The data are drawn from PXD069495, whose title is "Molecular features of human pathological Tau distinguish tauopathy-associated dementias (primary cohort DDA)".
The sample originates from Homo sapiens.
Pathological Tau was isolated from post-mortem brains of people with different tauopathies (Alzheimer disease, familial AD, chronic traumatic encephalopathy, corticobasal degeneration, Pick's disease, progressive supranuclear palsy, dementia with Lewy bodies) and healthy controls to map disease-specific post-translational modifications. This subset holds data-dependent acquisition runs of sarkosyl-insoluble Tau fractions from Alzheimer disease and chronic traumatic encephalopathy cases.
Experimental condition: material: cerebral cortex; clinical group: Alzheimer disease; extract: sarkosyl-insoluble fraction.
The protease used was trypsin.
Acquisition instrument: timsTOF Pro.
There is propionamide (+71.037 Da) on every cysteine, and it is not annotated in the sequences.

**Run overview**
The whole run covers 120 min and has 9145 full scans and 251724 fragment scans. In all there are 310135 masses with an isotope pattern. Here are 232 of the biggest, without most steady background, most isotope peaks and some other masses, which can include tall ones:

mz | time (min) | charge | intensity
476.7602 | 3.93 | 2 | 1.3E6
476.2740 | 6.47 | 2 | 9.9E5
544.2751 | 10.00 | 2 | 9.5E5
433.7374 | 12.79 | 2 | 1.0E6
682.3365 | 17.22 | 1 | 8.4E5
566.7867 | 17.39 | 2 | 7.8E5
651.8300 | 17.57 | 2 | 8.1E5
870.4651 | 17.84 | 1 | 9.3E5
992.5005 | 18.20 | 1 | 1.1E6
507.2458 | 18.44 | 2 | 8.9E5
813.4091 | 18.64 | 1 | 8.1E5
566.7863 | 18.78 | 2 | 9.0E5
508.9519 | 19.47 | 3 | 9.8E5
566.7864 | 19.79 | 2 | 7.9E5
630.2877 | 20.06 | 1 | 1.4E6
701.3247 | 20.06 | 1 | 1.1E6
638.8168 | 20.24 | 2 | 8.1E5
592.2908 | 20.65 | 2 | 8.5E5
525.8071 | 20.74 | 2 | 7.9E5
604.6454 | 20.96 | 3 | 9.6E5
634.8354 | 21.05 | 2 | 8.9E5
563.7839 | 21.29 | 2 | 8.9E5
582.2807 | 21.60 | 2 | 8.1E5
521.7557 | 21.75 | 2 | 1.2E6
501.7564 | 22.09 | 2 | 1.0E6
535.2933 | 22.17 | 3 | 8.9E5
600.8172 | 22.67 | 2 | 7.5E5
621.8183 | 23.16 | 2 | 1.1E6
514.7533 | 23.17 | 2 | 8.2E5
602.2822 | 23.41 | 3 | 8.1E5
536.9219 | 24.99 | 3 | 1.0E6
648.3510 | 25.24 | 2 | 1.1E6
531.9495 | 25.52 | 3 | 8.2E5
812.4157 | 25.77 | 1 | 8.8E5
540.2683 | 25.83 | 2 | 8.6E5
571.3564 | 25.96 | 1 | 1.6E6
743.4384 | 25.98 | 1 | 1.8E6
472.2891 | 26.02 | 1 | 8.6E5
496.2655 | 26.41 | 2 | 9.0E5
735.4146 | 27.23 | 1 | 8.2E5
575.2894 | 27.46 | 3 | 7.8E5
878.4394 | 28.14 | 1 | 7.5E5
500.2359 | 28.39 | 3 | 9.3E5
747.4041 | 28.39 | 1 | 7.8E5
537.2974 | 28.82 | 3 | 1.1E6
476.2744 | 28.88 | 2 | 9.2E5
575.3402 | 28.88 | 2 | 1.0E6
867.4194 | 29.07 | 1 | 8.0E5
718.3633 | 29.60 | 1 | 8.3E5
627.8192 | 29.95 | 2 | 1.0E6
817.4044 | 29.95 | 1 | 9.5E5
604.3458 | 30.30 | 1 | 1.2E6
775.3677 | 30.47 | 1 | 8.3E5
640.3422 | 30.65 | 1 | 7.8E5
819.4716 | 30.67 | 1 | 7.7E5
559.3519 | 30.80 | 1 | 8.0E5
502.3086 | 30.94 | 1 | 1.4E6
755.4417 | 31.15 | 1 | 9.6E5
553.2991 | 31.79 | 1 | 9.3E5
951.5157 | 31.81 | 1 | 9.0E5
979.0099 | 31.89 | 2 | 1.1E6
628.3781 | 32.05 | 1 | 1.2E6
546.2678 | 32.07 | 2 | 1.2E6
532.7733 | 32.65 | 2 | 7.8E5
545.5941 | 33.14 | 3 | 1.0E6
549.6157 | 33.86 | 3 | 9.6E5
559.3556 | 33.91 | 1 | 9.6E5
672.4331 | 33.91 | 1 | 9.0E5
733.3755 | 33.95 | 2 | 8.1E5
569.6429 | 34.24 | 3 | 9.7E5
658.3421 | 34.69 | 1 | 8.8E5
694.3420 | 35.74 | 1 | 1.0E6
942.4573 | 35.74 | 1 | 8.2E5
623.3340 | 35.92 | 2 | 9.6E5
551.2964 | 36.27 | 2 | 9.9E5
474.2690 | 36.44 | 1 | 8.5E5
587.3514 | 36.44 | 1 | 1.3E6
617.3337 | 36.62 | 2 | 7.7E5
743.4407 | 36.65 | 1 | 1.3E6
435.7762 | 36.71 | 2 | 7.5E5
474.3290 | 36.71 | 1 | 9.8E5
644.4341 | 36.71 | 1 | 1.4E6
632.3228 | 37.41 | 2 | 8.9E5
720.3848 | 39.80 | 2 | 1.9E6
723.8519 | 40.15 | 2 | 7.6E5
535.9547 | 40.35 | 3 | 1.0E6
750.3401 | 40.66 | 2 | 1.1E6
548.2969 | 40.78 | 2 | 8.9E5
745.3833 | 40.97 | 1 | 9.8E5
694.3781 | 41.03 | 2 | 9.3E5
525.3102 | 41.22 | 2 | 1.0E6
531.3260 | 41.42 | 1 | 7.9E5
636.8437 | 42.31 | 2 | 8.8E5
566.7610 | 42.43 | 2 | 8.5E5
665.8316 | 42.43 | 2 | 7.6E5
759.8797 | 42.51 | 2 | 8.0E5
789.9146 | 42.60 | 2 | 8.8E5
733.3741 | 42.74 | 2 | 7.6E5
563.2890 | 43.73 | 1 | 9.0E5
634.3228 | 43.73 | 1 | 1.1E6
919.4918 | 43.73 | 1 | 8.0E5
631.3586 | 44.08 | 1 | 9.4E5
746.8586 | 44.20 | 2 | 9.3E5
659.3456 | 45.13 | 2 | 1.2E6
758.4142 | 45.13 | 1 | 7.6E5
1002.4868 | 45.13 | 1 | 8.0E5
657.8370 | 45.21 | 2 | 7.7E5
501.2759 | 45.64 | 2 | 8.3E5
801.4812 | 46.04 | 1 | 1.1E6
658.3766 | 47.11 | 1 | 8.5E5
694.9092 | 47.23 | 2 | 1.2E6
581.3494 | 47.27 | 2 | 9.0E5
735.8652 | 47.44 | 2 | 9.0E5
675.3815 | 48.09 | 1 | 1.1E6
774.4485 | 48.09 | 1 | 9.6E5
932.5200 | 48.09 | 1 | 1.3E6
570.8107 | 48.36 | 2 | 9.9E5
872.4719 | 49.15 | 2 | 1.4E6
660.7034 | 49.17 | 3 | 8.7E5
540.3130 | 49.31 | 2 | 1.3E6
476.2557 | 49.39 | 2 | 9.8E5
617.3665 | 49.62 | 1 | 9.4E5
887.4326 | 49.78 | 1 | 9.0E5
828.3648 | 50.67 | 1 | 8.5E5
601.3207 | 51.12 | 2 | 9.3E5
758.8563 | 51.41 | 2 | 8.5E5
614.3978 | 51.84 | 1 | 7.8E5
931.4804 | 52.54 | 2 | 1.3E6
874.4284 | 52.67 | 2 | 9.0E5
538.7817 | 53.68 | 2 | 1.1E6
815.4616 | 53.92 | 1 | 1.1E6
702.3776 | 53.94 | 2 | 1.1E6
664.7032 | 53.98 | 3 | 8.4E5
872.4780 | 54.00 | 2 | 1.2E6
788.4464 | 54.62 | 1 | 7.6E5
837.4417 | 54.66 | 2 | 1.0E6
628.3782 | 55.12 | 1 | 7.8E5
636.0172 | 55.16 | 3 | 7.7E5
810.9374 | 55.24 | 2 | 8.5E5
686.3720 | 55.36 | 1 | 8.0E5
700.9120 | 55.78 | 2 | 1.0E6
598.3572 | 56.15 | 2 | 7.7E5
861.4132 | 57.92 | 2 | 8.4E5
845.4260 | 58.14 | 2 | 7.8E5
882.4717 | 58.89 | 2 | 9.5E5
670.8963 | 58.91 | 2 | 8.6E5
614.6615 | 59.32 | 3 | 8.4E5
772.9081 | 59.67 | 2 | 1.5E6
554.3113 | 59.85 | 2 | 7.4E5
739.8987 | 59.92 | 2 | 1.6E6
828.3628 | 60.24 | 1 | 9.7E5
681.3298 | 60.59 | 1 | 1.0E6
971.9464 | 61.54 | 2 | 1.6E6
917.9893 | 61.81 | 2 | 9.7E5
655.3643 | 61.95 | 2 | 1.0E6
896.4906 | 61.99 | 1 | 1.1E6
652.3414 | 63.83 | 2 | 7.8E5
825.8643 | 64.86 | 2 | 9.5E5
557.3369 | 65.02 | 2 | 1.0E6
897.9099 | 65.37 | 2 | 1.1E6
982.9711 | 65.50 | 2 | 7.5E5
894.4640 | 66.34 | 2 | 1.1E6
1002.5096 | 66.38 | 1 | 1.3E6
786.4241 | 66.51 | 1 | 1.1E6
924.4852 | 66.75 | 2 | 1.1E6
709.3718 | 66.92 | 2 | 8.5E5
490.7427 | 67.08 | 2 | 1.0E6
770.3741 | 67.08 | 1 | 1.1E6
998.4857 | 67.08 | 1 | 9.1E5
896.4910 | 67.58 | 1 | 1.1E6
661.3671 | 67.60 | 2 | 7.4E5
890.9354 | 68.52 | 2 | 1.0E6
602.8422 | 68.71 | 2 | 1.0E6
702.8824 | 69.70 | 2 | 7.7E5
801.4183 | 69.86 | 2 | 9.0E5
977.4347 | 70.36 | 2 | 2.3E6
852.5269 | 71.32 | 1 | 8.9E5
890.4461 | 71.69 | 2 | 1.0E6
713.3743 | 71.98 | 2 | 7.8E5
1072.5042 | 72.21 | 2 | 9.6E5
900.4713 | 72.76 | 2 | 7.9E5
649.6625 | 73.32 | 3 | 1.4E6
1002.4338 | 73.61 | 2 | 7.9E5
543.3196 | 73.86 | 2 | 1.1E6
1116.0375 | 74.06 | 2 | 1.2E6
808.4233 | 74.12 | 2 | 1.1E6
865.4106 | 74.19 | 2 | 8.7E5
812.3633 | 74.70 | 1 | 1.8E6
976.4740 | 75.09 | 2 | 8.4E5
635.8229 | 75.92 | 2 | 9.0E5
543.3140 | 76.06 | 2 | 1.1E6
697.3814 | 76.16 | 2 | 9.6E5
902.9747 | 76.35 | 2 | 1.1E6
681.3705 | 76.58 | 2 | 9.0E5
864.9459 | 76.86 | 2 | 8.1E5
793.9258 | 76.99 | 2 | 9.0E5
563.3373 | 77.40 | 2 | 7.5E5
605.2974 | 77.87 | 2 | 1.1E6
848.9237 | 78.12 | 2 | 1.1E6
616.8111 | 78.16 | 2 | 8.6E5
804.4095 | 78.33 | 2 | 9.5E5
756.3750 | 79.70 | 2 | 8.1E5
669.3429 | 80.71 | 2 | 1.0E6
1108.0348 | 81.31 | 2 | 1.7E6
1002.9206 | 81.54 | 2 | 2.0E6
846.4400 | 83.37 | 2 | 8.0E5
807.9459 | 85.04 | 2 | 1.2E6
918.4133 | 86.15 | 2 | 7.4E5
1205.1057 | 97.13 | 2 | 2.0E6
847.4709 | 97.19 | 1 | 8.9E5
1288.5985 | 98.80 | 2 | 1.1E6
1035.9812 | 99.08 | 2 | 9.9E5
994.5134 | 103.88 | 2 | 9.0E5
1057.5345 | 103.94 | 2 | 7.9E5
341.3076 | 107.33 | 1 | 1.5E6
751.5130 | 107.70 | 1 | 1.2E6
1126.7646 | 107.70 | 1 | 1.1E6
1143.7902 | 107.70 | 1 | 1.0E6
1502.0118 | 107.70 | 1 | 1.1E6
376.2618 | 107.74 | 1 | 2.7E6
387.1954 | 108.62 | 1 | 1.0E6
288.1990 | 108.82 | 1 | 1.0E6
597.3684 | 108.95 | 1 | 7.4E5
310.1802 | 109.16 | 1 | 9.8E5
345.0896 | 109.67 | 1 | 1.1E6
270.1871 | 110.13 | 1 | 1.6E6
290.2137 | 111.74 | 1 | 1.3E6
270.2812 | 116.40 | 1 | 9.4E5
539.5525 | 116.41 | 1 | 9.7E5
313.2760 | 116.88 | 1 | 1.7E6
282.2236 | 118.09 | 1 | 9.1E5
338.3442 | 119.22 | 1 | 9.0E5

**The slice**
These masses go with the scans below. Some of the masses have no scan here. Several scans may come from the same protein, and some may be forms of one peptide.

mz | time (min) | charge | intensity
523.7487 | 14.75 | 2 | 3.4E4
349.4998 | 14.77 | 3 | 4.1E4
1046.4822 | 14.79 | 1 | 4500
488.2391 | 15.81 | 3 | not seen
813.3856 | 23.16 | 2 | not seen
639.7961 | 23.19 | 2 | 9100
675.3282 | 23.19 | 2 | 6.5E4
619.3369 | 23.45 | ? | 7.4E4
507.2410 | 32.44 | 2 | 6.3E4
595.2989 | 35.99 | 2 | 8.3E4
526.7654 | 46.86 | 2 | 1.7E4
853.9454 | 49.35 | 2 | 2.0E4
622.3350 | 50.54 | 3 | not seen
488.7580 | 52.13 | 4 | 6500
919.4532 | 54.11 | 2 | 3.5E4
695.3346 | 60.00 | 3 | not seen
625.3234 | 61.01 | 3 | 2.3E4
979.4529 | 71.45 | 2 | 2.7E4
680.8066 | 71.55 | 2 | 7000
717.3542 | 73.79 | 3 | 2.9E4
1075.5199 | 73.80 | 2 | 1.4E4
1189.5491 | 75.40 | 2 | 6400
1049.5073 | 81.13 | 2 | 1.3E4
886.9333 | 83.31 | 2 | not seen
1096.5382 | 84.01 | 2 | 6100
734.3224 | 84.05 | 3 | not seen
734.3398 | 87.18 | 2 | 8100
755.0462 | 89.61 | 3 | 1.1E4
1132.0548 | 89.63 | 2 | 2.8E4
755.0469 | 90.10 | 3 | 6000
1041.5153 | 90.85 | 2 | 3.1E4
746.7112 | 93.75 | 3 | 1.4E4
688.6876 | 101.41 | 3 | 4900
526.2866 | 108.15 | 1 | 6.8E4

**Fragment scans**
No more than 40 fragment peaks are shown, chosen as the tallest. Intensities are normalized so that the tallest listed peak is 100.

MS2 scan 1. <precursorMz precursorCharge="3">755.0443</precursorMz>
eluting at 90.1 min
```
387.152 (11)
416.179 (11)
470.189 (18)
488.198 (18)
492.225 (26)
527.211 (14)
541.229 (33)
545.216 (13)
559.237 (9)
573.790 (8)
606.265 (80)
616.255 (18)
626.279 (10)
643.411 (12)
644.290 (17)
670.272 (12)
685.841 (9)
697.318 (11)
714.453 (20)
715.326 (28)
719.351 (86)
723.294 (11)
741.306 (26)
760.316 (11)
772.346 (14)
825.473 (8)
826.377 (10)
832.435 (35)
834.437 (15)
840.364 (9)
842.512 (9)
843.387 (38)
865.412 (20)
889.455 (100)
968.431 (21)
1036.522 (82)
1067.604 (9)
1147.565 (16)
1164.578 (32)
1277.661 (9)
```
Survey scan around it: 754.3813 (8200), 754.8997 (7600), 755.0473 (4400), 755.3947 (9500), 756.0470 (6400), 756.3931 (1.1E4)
Ion assignments:
492.23  y4
606.27  y5
719.35  y6
832.44  y7
889.46  y8
1036.52  y9
1164.58  y10
1277.66  y11
559.24  b6
1147.57  y10-NH3
541.23  b6-H2O
670.27  b7-H2O
741.31  b8-H2O
968.43  b10-H2O
Candidate sequences:
  (carb)-TANGTAEAVQIQFGLINCGNK	speculative
Source protein: Fascin (FSCN1, Q16658), if the peptide is right

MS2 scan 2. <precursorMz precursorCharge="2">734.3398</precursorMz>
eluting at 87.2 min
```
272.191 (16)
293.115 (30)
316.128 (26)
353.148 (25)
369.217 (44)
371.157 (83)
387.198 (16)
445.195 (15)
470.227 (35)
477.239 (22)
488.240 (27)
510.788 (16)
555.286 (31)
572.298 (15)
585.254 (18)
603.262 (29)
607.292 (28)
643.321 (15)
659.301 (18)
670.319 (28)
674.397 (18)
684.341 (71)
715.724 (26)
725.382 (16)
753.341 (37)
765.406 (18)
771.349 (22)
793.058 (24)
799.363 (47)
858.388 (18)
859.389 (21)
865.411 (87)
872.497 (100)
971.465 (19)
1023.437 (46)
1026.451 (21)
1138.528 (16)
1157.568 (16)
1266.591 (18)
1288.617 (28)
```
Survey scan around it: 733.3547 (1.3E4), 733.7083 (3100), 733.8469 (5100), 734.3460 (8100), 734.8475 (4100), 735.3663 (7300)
Ion assignments:
865.41  y7
488.24  b5
603.26  b6
771.35  b8
858.39  b9
971.47  b10
1157.57  b11
293.12  y2-H2O
371.16  b4-H2O
470.23  b5-H2O
585.25  b6-H2O
753.34  b8-H2O
369.22  int PASL
445.20  int ETVD
684.34  int PASLWE
Candidate sequences:
  SAETVDPASLWEY	firm
Source protein: Fascin (FSCN1, Q16658)

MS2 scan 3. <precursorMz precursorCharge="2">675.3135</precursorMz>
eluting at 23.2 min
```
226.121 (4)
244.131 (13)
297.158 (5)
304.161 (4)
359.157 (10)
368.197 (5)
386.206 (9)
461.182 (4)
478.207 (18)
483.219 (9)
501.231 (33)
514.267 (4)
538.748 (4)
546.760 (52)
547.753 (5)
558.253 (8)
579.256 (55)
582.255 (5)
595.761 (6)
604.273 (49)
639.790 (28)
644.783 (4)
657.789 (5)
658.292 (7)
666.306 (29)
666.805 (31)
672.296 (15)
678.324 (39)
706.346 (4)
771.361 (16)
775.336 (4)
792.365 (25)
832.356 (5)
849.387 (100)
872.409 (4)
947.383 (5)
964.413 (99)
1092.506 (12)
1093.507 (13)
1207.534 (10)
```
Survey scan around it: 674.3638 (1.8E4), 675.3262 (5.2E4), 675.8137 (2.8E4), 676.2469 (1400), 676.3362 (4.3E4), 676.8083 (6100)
Ion assignments:
304.16  y2
478.21  y3
579.26  y4
678.32  y5
792.37  y6
849.39  y7
964.41  y8
1092.51  y9
546.76  y9++
1207.53  y10
604.27  y10++
639.79  y11++
386.21  b4
501.23  b5
558.25  b6
672.30  b7
771.36  b8
872.41  b9
461.18  y3-NH3
775.34  y6-NH3
832.36  y7-NH3
947.38  y8-NH3
595.76  y10-NH3++
368.20  b4-H2O
483.22  b5-H2O
666.31  precursor-H2O++
244.13  int DK
359.16  int DKD
666.81  precursor-H2O++ 13C
1093.51  y9 13C
Candidate sequences:
  AADKDGNVTCER	firm
Source protein: Fascin (FSCN1, Q16658)

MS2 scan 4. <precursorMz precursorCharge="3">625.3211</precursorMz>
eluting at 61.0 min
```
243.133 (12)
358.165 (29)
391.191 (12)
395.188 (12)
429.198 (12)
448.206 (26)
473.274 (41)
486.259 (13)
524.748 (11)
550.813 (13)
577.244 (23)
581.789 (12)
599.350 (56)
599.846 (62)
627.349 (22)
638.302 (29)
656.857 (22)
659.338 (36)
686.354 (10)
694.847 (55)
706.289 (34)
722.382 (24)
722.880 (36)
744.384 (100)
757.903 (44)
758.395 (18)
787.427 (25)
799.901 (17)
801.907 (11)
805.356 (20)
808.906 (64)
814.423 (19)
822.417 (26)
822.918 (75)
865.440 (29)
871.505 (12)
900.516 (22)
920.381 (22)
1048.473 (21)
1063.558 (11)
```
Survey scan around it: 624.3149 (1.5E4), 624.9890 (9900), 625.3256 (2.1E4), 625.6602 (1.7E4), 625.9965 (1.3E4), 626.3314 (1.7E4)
Ion assignments:
448.21  y4
577.24  y5
706.29  y6
805.36  y7
920.38  y8
1048.47  y9
524.75  y9++
638.30  y11++
694.85  y12++
744.38  y13++
808.91  y14++
865.44  y15++
486.26  b5
599.35  b6
799.90  b15++
243.13  int LE
Candidate sequences:
  GSLEVLNLKDVEEGDEK	firm
Source protein: Ribosome maturation protein SBDS (SBDS, Q9Y3A5)
Looks chimeric with: DIEAMDPSILKGEPATGK (3+, m/z 624.65): b4 429.20, y5 473.27, y7 659.34, y8 787.43, y9 900.52

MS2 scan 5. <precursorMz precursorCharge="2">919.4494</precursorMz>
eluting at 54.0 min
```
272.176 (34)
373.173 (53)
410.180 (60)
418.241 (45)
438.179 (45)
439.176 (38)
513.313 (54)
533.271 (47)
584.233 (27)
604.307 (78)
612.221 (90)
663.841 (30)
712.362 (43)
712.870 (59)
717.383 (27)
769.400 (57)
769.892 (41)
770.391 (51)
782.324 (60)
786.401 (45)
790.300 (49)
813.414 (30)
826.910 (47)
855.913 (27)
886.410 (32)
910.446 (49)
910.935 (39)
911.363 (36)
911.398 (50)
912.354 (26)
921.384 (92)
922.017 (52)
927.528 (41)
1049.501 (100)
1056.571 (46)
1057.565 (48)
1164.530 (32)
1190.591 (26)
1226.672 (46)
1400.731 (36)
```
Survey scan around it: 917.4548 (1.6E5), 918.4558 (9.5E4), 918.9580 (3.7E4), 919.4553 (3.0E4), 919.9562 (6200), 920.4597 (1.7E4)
Ion assignments:
272.18  y2
513.31  y5
927.53  y9
1056.57  y10
1226.67  y12
1400.73  y13
769.40  y14++
826.91  y15++
438.18  b4
612.22  b5
782.32  b7
911.36  b8
410.18  a4
910.45  precursor-H2O++
910.94  precursor-NH3++
1057.57  y10 13C
Candidate sequences:
  GQDHCGIESEVVAGIPR	firm
Source protein: Cathepsin B (CTSB, P07858)

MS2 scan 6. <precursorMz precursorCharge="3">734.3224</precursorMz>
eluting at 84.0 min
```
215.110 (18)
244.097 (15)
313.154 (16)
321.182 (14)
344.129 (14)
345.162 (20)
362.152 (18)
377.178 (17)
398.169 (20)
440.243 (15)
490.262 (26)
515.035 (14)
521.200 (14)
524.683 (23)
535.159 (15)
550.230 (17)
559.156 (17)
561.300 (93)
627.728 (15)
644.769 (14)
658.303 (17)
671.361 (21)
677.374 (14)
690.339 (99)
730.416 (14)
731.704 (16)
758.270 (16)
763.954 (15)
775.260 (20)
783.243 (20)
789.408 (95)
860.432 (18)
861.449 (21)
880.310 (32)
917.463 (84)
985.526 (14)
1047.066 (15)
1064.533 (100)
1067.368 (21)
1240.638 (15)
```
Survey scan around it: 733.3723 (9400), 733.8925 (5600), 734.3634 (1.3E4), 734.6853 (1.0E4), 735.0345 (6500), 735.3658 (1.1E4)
Ion assignments:
377.18  y3
490.26  y4
561.30  y5
690.34  y6
789.41  y7
860.43  y8
917.46  y9
1064.53  y10
244.10  b2
Candidate sequences:
  DQGSCGSCWAFGAVEAISDR	good
Source protein: Cathepsin B (CTSB, P07858)

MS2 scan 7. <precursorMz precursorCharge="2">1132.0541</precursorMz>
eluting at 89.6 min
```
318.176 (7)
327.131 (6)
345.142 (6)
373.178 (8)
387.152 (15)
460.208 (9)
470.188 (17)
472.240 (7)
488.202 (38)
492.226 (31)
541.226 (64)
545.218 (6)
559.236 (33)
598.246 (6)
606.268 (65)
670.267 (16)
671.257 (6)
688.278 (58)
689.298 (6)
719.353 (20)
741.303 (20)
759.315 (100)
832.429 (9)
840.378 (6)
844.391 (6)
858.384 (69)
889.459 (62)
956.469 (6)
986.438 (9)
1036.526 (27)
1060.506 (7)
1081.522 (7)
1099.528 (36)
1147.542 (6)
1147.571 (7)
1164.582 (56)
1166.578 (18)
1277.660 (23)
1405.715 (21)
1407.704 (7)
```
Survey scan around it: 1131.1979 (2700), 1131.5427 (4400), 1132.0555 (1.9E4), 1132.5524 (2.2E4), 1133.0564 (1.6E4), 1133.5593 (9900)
Ion assignments:
318.18  y3
492.23  y4
606.27  y5
719.35  y6
832.43  y7
889.46  y8
1036.53  y9
1164.58  y10
1277.66  y11
1405.72  y12
387.15  b4
488.20  b5
559.24  b6
688.28  b7
759.32  b8
858.38  b9
986.44  b10
1099.53  b11
1147.54  y10-NH3
470.19  b5-H2O
541.23  b6-H2O
670.27  b7-H2O
671.26  b7-NH3
741.30  b8-H2O
840.38  b9-H2O
1081.52  b11-H2O
Candidate sequences:
  (carb)-TANGTAEAVQIQFGLINCGNK	good
Source protein: Fascin (FSCN1, Q16658)

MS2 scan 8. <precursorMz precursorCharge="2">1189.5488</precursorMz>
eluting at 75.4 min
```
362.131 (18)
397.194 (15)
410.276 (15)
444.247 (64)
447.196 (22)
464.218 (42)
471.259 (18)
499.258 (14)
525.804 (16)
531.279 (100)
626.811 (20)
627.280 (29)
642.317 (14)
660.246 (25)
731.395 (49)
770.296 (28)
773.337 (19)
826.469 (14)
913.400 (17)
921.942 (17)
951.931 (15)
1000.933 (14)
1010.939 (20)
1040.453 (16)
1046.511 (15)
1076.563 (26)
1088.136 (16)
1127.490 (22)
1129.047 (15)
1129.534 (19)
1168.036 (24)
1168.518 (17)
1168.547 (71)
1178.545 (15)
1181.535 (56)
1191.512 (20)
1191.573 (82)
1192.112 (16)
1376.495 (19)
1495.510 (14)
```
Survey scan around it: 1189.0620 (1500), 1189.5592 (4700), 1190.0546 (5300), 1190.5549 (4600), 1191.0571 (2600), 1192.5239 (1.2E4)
Ion assignments:
444.25  y4
531.28  y5
731.40  y7
770.30  b7
1040.45  b9
1127.49  b10
Candidate sequences:
  YFGGTEDR(cit)LSCFAQTVSPAEK	tentative
Source protein: Fascin (FSCN1, Q16658), if the peptide is right

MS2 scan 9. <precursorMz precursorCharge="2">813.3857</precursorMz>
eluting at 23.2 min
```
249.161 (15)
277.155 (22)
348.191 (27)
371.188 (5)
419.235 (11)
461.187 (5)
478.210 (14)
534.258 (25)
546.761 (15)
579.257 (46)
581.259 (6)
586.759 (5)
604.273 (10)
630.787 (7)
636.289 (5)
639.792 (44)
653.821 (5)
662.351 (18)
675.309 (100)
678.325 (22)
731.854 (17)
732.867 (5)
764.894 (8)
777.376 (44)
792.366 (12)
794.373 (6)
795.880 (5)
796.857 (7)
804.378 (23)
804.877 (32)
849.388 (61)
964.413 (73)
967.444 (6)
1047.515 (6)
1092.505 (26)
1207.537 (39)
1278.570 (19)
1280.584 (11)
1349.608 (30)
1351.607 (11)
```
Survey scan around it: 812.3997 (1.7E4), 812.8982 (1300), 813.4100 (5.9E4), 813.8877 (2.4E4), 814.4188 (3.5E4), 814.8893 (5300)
Against scan 3, this peptide measures about 276.14 Da heavier. The peaks in common include scan 3's y6, y7, y8, y9, y9++, y10, y10++ and y11++. Shifted by that mass: that scan's b4 to 662.35 (b6 here), b5 to 777.38 (b7 here), b8 to 1047.52 (b10 here).
Ion assignments:
478.21  y3
579.26  y4
678.33  y5
792.37  y6
849.39  y7
964.41  y8
1092.51  y9
546.76  y9++
1207.54  y10
604.27  y10++
1278.57  y11
639.79  y11++
1349.61  y12
675.31  y12++
731.85  y13++
277.16  b2
348.19  b3
419.24  b4
534.26  b5
662.35  b6
777.38  b7
1047.52  b10
461.19  y3-NH3
630.79  y11-H2O++
249.16  a2
804.38  precursor-H2O++
804.88  precursor-NH3++
Candidate sequences:
  YLAADKDGNVTCER	firm
Source protein: Fascin (FSCN1, Q16658)

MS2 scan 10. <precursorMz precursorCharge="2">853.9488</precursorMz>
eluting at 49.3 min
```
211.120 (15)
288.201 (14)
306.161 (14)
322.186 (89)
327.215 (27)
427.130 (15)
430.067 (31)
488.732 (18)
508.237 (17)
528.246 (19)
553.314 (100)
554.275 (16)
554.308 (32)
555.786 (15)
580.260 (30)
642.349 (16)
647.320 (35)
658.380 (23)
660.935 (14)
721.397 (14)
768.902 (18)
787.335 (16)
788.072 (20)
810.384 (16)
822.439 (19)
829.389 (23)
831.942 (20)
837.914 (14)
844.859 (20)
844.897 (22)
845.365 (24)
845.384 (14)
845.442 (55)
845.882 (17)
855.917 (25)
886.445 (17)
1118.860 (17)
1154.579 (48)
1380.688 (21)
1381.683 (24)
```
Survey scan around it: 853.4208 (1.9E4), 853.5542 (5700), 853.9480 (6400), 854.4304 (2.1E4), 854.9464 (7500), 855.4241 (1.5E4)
Ion assignments:
322.19  y2
1154.58  y10
1380.69  y12
768.90  y13++
327.22  b3
553.31  b5
721.40  b7
822.44  b8
845.44  precursor-NH3++
1381.68  y12 13C
Candidate sequences:
  VARPEPATGYTLEFR	fair
Source protein: Fascin (FSCN1, Q16658), if the peptide is right

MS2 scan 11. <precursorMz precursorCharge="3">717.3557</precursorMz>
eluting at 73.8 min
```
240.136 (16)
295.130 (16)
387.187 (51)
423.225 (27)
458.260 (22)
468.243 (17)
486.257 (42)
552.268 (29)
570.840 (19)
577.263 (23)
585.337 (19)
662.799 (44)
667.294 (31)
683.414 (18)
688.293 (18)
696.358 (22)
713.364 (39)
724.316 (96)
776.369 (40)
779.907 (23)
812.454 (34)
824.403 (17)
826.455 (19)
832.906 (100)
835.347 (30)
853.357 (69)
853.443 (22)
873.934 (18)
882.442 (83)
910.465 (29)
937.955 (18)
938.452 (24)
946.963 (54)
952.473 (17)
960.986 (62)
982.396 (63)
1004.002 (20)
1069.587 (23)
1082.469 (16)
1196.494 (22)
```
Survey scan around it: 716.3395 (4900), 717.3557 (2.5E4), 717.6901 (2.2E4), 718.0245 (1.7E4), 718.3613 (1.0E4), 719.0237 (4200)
Against scan 4, this peptide measures about 276.10 Da heavier. Recurring here: that scan's b5. Shifted by that mass, divided by the ion's charge: that scan's y4 to 724.32 (y6 here), y5 to 853.36 (y7 here), y6 to 982.40 (y8 here), y8 to 1196.49 (y10 here), y9++ to 662.80 (y11++ here).
Ion assignments:
295.13  y2
423.23  y3
552.27  y4
667.29  y5
724.32  y6
853.36  y7
982.40  y8
1196.49  y10
662.80  y11++
776.37  y13++
832.91  y14++
882.44  y15++
946.96  y16++
387.19  b4
486.26  b5
1069.59  b10
835.35  y7-H2O
824.40  y14-NH3++
873.93  y15-NH3++
937.96  y16-H2O++
938.45  y16-NH3++
240.14  b3-H2O
468.24  b5-H2O
696.36  b7-NH3
458.26  a5
Candidate sequences:
  GSLEVLNLKDVEEGDEKFE	firm
Source protein: Ribosome maturation protein SBDS (SBDS, Q9Y3A5)

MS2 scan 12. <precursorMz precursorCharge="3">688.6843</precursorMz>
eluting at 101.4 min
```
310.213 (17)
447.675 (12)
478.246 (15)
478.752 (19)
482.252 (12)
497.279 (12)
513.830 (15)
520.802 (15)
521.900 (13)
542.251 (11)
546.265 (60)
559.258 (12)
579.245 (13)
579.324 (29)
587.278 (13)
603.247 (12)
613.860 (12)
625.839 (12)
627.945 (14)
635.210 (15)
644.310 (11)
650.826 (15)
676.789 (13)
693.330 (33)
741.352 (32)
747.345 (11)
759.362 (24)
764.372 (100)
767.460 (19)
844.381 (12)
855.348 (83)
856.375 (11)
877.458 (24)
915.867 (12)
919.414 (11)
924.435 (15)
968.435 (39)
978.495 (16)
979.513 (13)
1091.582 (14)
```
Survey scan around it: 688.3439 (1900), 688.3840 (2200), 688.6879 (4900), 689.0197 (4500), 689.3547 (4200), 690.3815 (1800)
Ion assignments:
546.27  y4
693.33  y5
764.37  y6
877.46  y7
978.50  y8
1091.58  y9
559.26  b5
747.35  y6-NH3
Candidate sequences:
  DVPW(kyn)GVDSLITLAFQDQR	speculative
Source protein: Fascin (FSCN1, Q16658), if the peptide is right

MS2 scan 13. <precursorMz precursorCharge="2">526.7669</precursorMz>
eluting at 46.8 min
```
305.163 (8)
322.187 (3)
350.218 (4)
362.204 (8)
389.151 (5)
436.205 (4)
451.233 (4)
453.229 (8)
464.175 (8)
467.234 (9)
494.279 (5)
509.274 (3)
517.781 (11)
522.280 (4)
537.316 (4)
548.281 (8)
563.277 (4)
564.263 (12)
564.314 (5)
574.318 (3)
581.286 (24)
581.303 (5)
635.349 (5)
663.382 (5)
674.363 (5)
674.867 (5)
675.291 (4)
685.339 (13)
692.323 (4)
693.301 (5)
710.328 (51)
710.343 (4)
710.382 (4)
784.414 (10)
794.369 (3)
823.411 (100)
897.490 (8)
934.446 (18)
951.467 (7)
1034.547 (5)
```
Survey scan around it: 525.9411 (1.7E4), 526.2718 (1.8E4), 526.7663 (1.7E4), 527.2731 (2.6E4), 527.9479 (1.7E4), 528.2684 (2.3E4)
Ion assignments:
322.19  y2
453.23  y3
581.29  y4
710.33  y5
823.41  y6
951.47  y7
305.16  y2-NH3
436.21  y3-NH3
563.28  y4-H2O
564.26  y4-NH3
692.32  y5-H2O
693.30  y5-NH3
934.45  y7-NH3
467.23  y7-H2O++
389.15  int EQM
Candidate sequences:
  TQLEQMFR	firm
Source protein: Ribosome maturation protein SBDS (SBDS, Q9Y3A5)

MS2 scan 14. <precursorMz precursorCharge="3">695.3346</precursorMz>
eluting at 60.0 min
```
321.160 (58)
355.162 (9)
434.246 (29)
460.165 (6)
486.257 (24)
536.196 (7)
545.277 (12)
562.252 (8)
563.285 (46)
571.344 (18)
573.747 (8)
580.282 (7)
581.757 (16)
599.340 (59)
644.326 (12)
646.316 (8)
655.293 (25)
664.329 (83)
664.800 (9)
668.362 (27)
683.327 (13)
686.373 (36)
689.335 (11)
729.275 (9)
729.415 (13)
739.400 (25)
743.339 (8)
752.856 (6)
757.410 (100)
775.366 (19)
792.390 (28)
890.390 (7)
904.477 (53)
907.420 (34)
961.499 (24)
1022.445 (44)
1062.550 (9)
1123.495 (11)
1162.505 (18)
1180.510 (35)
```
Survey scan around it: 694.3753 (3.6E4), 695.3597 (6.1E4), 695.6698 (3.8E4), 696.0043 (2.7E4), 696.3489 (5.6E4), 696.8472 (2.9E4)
Ion assignments:
321.16  y2
434.25  y3
563.29  y4
664.33  y5
792.39  y6
907.42  y7
1022.45  y8
1123.50  y9
562.25  y9++
1180.51  y10
743.34  y13++
486.26  b4
599.34  b5
686.37  b6
757.41  b7
904.48  b8
961.50  b9
1062.55  b10
545.28  y4-H2O
646.32  y5-H2O
775.37  y6-NH3
890.39  y7-NH3
1162.51  y10-H2O
581.76  y10-H2O++
655.29  y11-H2O++
355.16  b3-H2O
668.36  b6-H2O
739.40  b7-H2O
580.28  b11-H2O++
571.34  a5
729.42  a7
689.34  precursor-H2O+++
460.17  int TDDQ
Candidate sequences:
  KEDLISAFGTDDQTEICK	firm
Source protein: Ribosome maturation protein SBDS (SBDS, Q9Y3A5)

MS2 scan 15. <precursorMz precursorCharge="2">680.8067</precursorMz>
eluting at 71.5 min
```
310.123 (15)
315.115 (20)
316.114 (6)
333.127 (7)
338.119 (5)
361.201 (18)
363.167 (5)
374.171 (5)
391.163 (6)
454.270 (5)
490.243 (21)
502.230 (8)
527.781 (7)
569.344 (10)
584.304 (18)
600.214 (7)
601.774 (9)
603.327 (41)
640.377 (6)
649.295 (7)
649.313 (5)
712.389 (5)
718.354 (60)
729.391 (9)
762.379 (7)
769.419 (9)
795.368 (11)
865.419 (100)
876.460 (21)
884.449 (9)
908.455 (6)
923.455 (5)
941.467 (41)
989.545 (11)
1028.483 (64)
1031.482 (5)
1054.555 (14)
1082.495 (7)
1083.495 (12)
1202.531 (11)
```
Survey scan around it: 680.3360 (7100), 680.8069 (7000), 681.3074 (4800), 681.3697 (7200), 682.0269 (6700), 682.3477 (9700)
Ion assignments:
361.20  y2
490.24  y3
603.33  y4
718.35  y5
865.42  y6
1028.48  y7
1202.53  y8
601.77  y8++
333.13  b3
315.12  b3-H2O
310.12  int CY-CO
338.12  int CY
600.21  int CYFD
Candidate sequences:
  ASCYFDIEWR	firm
Source protein: Fascin (FSCN1, Q16658)

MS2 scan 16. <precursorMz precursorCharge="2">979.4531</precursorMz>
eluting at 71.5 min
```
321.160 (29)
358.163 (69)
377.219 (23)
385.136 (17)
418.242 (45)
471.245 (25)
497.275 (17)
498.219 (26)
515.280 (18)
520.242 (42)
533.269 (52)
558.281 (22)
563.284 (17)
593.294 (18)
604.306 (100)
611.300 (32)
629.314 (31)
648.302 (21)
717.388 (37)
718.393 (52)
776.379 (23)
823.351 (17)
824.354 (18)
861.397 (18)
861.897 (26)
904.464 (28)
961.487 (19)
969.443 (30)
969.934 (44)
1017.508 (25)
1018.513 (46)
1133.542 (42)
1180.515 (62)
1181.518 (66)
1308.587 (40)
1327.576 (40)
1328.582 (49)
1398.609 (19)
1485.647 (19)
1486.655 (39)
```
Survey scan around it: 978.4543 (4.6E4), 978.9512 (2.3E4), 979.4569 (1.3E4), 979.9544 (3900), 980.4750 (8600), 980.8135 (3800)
Ion assignments:
321.16  y2
563.28  y4
1180.52  y10
1327.58  y11
1398.61  y12
1485.65  y13
358.16  b3
471.25  b4
558.28  b5
629.31  b6
776.38  b7
611.30  b6-H2O
969.44  precursor-H2O++
969.93  precursor-NH3++
1181.52  y10 13C
1328.58  y11 13C
1486.66  y13 13C
Candidate sequences:
  EDLISAFGTDDQTEICK selected as M+2	good
Source protein: Ribosome maturation protein SBDS (SBDS, Q9Y3A5)

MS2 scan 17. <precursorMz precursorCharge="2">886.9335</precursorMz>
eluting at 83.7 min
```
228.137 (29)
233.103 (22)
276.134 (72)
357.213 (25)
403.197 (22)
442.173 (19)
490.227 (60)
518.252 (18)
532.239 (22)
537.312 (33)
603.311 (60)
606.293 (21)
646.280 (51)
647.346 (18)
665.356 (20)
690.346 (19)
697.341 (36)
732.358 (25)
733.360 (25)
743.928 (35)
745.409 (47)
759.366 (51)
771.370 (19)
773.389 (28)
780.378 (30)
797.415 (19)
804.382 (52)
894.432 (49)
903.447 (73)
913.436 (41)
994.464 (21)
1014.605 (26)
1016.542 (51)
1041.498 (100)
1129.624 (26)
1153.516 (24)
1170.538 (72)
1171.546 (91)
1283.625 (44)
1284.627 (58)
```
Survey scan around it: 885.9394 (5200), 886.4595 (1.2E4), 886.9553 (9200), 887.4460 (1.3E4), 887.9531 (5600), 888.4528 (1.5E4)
Ion assignments:
537.31  y4
665.36  y6
780.38  y7
894.43  y8
1041.50  y9
1170.54  y10
1283.63  y11
490.23  b4
603.31  b5
732.36  b6
357.21  y3-NH3
1153.52  y10-NH3
697.34  y12-H2O++
771.37  y13-NH3++
1171.55  y10 13C
1284.63  y11 13C
Candidate sequences:
  DVFQLEFNDGAYNIK	firm
Source protein: Fascin (FSCN1, Q16658)

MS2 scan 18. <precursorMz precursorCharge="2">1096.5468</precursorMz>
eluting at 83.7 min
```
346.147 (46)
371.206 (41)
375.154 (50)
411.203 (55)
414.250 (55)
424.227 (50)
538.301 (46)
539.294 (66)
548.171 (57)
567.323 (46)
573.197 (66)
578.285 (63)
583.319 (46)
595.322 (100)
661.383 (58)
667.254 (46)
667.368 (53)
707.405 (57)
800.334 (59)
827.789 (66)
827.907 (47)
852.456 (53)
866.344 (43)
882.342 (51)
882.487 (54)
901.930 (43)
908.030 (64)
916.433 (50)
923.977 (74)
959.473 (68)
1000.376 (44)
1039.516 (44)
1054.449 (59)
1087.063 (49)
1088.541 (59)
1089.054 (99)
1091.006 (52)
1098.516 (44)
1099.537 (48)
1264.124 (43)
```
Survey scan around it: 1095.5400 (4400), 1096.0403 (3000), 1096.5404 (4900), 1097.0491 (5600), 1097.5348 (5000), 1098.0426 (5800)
Ion assignments: no ion series assigned
Candidate sequences: no reliable match

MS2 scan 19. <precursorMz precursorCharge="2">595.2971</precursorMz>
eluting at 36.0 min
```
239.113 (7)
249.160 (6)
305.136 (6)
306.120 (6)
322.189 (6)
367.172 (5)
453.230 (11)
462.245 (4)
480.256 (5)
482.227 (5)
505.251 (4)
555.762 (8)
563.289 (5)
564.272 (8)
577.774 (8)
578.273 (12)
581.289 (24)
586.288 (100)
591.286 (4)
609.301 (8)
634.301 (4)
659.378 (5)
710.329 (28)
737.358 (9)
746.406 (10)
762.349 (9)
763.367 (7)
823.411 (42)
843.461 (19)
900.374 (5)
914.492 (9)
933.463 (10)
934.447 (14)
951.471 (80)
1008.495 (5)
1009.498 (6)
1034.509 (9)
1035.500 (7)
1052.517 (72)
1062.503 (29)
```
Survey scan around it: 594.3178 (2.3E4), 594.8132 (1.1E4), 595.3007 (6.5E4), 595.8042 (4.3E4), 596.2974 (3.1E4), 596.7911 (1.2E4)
Compared with scan 13, this peptide measures about 137.06 Da heavier. The peaks in common include scan 13's y2, y3, y4, y5, y6 and y7.
Ion assignments:
322.19  y2
453.23  y3
581.29  y4
710.33  y5
823.41  y6
951.47  y7
1052.52  y8
239.11  b2
367.17  b3
480.26  b4
609.30  b5
737.36  b6
933.46  y7-H2O
934.45  y7-NH3
1034.51  y8-H2O
1035.50  y8-NH3
462.25  b4-H2O
591.29  b5-H2O
586.29  precursor-H2O++
Candidate sequences:
  HTQLEQMFR	firm
Source protein: Ribosome maturation protein SBDS (SBDS, Q9Y3A5)

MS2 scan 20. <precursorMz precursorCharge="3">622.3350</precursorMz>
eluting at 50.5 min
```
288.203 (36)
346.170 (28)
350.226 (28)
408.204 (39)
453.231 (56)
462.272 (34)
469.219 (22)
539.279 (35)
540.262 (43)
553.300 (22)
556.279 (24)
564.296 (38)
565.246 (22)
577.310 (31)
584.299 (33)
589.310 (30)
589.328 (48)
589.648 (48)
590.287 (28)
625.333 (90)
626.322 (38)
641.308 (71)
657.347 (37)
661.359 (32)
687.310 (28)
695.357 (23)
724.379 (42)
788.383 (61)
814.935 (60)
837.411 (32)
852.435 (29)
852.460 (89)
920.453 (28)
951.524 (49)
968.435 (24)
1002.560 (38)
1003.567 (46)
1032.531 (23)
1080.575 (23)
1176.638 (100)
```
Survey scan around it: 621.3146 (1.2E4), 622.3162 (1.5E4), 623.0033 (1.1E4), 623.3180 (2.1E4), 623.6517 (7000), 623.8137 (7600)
Ion assignments:
462.27  y4
625.33  y5
852.46  y7
951.52  y8
1176.64  y10
657.35  y11++
814.94  y14++
589.31  y15+++
350.23  b3
564.30  b10++
453.23  int HIAM
589.65  y15+++ 13C
Candidate sequences:
  VHIAMHPQVNIYSVTR	firm
Source protein: Fascin (FSCN1, Q16658)

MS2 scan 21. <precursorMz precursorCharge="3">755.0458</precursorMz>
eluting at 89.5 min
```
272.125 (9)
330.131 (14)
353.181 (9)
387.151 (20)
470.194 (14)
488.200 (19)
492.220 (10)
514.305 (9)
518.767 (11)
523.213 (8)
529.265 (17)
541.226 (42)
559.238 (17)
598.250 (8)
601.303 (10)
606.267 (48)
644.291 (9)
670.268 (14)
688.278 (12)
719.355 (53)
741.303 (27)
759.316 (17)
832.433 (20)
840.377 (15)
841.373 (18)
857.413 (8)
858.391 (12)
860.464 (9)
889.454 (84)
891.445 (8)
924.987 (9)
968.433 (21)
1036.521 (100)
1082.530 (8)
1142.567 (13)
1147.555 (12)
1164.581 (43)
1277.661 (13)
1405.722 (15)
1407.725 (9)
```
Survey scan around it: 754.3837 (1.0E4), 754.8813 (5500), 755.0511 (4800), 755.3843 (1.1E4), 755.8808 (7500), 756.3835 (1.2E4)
Same neutral mass as scan 7, at another charge and at about the same time. Recurring here: scan 7's y5, y6, y7, y8, y9, y10, y11 and y12.
Ion assignments:
492.22  y4
606.27  y5
719.36  y6
832.43  y7
889.45  y8
1036.52  y9
518.77  y9++
1164.58  y10
1277.66  y11
1405.72  y12
559.24  b6
688.28  b7
759.32  b8
858.39  b9
1147.56  y10-NH3
470.19  b5-H2O
541.23  b6-H2O
670.27  b7-H2O
741.30  b8-H2O
840.38  b9-H2O
841.37  b9-NH3
968.43  b10-H2O
272.13  int AEA
Candidate sequences:
  (carb)-TANGTAEAVQIQFGLINCGNK	tentative
Source protein: Fascin (FSCN1, Q16658), if the peptide is right

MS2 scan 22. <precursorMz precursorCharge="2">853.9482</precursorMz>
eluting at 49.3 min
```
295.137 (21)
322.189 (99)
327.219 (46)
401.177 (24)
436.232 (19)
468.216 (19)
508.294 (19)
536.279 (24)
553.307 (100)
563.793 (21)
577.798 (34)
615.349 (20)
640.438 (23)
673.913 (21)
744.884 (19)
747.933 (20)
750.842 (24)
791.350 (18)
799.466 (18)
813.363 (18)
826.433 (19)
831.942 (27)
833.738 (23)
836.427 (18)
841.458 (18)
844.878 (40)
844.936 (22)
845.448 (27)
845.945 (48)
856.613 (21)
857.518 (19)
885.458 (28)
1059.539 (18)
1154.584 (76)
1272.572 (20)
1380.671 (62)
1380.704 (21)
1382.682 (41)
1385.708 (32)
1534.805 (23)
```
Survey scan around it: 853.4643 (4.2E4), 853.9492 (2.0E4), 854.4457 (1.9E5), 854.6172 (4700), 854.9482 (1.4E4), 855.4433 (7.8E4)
Ion assignments:
322.19  y2
885.46  y7
1154.58  y10
577.80  y10++
1380.67  y12
327.22  b3
553.31  b5
1385.71  b13
536.28  b5-NH3
844.94  precursor-H2O++
845.45  precursor-NH3++
845.95  precursor-NH3++ 13C
Candidate sequences:
  VARPEPATGYTLEFR	tentative
Source protein: Fascin (FSCN1, Q16658), if the peptide is right

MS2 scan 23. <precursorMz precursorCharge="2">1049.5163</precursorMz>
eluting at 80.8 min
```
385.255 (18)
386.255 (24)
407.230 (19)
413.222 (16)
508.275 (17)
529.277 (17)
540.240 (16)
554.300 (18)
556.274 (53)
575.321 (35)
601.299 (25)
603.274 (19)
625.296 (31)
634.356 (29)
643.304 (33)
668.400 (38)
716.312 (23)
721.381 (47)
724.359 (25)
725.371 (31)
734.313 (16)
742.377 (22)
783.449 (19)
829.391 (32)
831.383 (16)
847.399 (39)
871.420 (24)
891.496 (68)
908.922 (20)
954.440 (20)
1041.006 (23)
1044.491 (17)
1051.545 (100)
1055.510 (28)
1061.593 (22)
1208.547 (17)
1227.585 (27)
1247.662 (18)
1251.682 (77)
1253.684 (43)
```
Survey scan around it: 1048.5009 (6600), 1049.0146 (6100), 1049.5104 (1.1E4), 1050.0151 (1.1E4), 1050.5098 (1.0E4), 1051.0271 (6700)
Ion assignments:
407.23  y3
554.30  y4
1055.51  y9
1227.59  y11
556.27  b6
643.30  b7
742.38  b8
871.42  b9
625.30  b7-H2O
724.36  b8-H2O
954.44  b10-H2O
1041.01  precursor-NH3++
Candidate sequences:
  N(deam)GQLAASVETAGDSELFLM(ox)K	fair
Source protein: Fascin (FSCN1, Q16658), if the peptide is right

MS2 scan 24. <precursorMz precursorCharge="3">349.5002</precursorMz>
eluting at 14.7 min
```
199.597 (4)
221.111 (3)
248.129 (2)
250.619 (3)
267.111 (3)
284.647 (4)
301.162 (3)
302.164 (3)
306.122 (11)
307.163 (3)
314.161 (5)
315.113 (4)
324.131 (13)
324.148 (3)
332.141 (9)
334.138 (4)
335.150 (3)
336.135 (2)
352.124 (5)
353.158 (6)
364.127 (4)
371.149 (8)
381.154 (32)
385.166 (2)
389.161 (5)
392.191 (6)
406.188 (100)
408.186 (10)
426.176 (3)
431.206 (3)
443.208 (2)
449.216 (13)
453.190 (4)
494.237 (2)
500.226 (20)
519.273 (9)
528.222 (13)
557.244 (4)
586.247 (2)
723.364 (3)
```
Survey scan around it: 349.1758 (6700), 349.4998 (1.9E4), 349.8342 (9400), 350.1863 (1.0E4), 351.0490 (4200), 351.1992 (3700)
Ion assignments:
406.19  y3
519.27  y4
723.36  y6
324.13  b3
381.15  b4
528.22  b5
332.14  y2-NH3
389.16  y3-NH3
306.12  b3-H2O
353.16  a4
500.23  a5
267.11  int EH
Candidate sequences:
  GEHGFIGCR	firm
Source protein: Fascin (FSCN1, Q16658)

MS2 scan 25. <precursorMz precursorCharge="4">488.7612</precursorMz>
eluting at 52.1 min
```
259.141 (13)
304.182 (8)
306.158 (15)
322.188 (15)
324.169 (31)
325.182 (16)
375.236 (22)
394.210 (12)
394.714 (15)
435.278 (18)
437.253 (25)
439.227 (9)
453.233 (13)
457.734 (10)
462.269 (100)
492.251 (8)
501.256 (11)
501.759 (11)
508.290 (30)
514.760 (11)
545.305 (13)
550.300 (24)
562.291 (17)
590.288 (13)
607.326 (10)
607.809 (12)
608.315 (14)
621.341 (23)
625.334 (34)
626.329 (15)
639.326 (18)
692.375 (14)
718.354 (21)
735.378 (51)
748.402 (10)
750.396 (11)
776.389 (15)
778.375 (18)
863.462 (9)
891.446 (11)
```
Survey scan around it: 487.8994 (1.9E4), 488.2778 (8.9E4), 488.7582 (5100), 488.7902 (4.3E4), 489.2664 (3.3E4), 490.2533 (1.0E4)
Relative to scan 20, this peptide measures about 87.03 Da heavier. The peaks in common include that scan's y4 and y5. Shifted by that mass, divided by the ion's charge: scan 20's b3 to 437.25 (b4 here), b10++ to 607.81 (b11++ here).
Ion assignments:
375.24  y3
462.27  y4
625.33  y5
324.17  b3
437.25  b4
508.29  b5
639.33  b6
776.39  b7
501.26  b9++
607.81  b11++
259.14  y2-NH3
607.33  y5-H2O
306.16  b3-H2O
492.25  b9-H2O++
322.19  int HIA
453.23  int HIAM
501.76  b9++ 13C
608.32  b11++ 13C
Candidate sequences:
  SVHIAMHPQVNIYSVTR	firm
Source protein: Fascin (FSCN1, Q16658)

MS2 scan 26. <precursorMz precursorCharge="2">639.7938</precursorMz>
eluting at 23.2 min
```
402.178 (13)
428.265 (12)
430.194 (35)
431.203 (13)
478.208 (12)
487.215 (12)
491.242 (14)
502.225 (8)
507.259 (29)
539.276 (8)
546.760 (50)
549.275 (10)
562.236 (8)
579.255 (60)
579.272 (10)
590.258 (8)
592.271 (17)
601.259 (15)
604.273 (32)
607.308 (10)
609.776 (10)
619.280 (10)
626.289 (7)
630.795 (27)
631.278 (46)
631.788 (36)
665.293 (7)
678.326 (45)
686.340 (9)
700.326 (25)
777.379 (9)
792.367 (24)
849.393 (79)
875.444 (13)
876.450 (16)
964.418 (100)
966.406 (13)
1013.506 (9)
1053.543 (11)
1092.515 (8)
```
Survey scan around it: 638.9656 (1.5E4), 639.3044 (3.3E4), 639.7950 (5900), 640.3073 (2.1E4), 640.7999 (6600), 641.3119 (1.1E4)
Compared with scan 3, the neutral mass is about 71.04 Da lighter. Shared peaks include that scan's y4, y5, y6, y7, y8, y9, y9++ and y10++. Shifted by that mass: that scan's b5 to 430.19 (b4 here), b6 to 487.22 (b5 here), b7 to 601.26 (b6 here), b8 to 700.33 (b7 here).
Ion assignments:
478.21  y3
579.26  y4
678.33  y5
792.37  y6
849.39  y7
964.42  y8
1092.52  y9
546.76  y9++
604.27  y10++
430.19  b4
487.22  b5
601.26  b6
700.33  b7
631.28  precursor-NH3++
Candidate sequences:
  ADKDGNVTCER	firm
Source protein: Fascin (FSCN1, Q16658)

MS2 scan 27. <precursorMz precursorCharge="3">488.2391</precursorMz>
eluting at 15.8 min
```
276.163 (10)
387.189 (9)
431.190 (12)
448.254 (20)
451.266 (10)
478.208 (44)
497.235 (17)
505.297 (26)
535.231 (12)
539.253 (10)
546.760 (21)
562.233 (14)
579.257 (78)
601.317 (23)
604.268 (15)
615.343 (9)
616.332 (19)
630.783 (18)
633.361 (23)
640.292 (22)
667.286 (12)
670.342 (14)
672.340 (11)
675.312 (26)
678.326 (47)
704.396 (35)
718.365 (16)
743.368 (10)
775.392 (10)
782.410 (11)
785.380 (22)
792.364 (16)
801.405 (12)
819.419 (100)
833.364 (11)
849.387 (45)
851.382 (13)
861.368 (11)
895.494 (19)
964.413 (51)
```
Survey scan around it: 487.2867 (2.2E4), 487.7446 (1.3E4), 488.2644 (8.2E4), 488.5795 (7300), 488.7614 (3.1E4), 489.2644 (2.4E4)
Relative to scan 3, the neutral mass is about 113.08 Da heavier. Recurring here: scan 3's y3, y4, y5, y6, y7, y8, y9++ and y10++. Shifted by that mass: that scan's b7 to 785.38 (b8 here).
Ion assignments:
478.21  y3
579.26  y4
678.33  y5
792.36  y6
849.39  y7
964.41  y8
546.76  y9++
604.27  y10++
675.31  y12++
785.38  b8
562.23  y4-NH3
630.78  y11-H2O++
Candidate sequences:
  LAADKDGNVTCER	firm
Source protein: Fascin (FSCN1, Q16658)

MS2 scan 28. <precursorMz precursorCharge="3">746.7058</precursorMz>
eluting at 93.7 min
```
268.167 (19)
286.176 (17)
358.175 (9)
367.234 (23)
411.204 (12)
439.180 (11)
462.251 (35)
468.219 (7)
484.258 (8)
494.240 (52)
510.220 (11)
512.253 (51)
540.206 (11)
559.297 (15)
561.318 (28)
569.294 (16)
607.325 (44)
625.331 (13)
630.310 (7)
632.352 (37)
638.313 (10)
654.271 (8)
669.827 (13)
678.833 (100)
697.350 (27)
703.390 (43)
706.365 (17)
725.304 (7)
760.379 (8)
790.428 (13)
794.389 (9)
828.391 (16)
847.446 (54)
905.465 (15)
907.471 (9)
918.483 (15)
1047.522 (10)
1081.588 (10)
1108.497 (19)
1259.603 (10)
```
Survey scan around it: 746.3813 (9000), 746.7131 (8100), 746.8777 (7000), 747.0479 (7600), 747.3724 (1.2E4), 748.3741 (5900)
Ion assignments:
462.25  y3
561.32  y4
632.35  y5
703.39  y6
790.43  y7
847.45  y8
918.48  y9
1047.52  y10
1259.60  y12
630.31  y12++
678.83  y13++
411.20  b3
512.25  b4
625.33  b5
669.83  y13-H2O++
494.24  b4-H2O
607.33  b5-H2O
484.26  a4
439.18  int PPDE
510.22  int PPDEA
Candidate sequences:
  (pyro)-QIWTLEQPPDEAGSAAVCLR	firm
Source protein: Fascin (FSCN1, Q16658)
Looks chimeric with: NHGVVMPDANKENTLNQLVGAAFGAAGQR (4+, m/z 745.63): y6 559.30, b6 638.31, y7 706.37, y10 905.47

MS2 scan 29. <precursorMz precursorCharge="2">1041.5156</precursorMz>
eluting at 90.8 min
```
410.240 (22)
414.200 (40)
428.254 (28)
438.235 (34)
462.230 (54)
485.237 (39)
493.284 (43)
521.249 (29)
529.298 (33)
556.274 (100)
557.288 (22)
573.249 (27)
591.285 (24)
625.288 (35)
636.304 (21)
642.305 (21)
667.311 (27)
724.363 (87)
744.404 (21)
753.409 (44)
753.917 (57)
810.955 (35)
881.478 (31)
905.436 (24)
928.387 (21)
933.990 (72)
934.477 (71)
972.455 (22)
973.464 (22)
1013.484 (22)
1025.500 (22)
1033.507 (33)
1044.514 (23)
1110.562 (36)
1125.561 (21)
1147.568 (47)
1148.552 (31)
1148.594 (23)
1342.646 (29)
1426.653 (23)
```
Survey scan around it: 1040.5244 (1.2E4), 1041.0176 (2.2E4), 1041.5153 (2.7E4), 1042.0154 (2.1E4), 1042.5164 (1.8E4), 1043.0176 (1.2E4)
Ion assignments:
1110.56  y10
414.20  b4
485.24  b5
556.27  b6
724.36  b8-H2O
1025.50  b11-H2O
Candidate sequences:
  N(deam)GQLAASVETAGDSELFLMK	tentative
Source protein: Fascin (FSCN1, Q16658), if the peptide is right

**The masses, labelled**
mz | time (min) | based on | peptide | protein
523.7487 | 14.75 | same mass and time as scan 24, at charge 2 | GEHGFIGCR | FSCN1
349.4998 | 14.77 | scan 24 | GEHGFIGCR | FSCN1
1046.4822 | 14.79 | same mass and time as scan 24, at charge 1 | GEHGFIGCR | FSCN1
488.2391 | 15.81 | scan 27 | LAADKDGNVTCER | FSCN1
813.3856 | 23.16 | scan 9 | YLAADKDGNVTCER | FSCN1
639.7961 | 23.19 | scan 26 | ADKDGNVTCER | FSCN1
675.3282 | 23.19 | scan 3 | AADKDGNVTCER | FSCN1
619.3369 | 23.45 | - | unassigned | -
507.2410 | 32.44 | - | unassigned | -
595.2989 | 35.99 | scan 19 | HTQLEQMFR | SBDS
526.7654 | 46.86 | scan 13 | TQLEQMFR | SBDS
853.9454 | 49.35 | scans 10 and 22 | VARPEPATGYTLEFR (uncertain) | FSCN1, if the peptide is right
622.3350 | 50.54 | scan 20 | VHIAMHPQVNIYSVTR | FSCN1
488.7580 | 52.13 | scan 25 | SVHIAMHPQVNIYSVTR | FSCN1
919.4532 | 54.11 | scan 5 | GQDHCGIESEVVAGIPR | CTSB
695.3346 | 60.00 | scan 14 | KEDLISAFGTDDQTEICK | SBDS
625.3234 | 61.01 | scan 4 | GSLEVLNLKDVEEGDEK | SBDS
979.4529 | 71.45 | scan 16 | EDLISAFGTDDQTEICK selected as M+2 | SBDS
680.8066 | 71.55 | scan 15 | ASCYFDIEWR | FSCN1
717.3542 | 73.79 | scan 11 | GSLEVLNLKDVEEGDEKFE | SBDS
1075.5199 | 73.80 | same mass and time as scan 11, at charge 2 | GSLEVLNLKDVEEGDEKFE | SBDS
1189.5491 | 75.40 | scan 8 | YFGGTEDR(cit)LSCFAQTVSPAEK (uncertain) | FSCN1, if the peptide is right
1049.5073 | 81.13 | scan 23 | N(deam)GQLAASVETAGDSELFLM(ox)K (uncertain) | FSCN1, if the peptide is right
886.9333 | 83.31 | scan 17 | DVFQLEFNDGAYNIK | FSCN1
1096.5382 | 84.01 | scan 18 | unassigned | -
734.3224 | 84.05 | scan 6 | DQGSCGSCWAFGAVEAISDR | CTSB
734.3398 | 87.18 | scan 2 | SAETVDPASLWEY | FSCN1
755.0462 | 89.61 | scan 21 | (carb)-TANGTAEAVQIQFGLINCGNK (uncertain) | FSCN1, if the peptide is right
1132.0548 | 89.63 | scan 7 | (carb)-TANGTAEAVQIQFGLINCGNK | FSCN1
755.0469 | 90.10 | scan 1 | (carb)-TANGTAEAVQIQFGLINCGNK (only a guess) | FSCN1, if the peptide is right
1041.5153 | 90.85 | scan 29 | N(deam)GQLAASVETAGDSELFLMK (uncertain) | FSCN1, if the peptide is right
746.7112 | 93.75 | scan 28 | (pyro)-QIWTLEQPPDEAGSAAVCLR | FSCN1
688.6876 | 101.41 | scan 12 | DVPW(kyn)GVDSLITLAFQDQR (only a guess) | FSCN1, if the peptide is right
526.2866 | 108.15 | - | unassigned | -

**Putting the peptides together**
- Scans 2, 3, 7, 9, 15, 17, 20, 24, 25, 26, 27 and 28: 12 peptides of Fascin (FSCN1, Q16658). These scans cover residues 2-22, 44-63, 69-82, 133-149, 332-341, 390-398, 412-426 and 481-493 of its 493 residues. Scans 1, 8, 10, 12, 21, 22, 23 and 29 may belong here too.
- Scans 4, 11, 13, 14, 16 and 19: 6 peptides of Ribosome maturation protein SBDS (SBDS, Q9Y3A5). These scans cover residues 68-85, 101-109 and 232-250 of its 250 residues.
- Scans 5 and 6: 2 peptides of Cathepsin B (CTSB, P07858). These scans cover residues 101-120 and 315-331 of its 339 residues.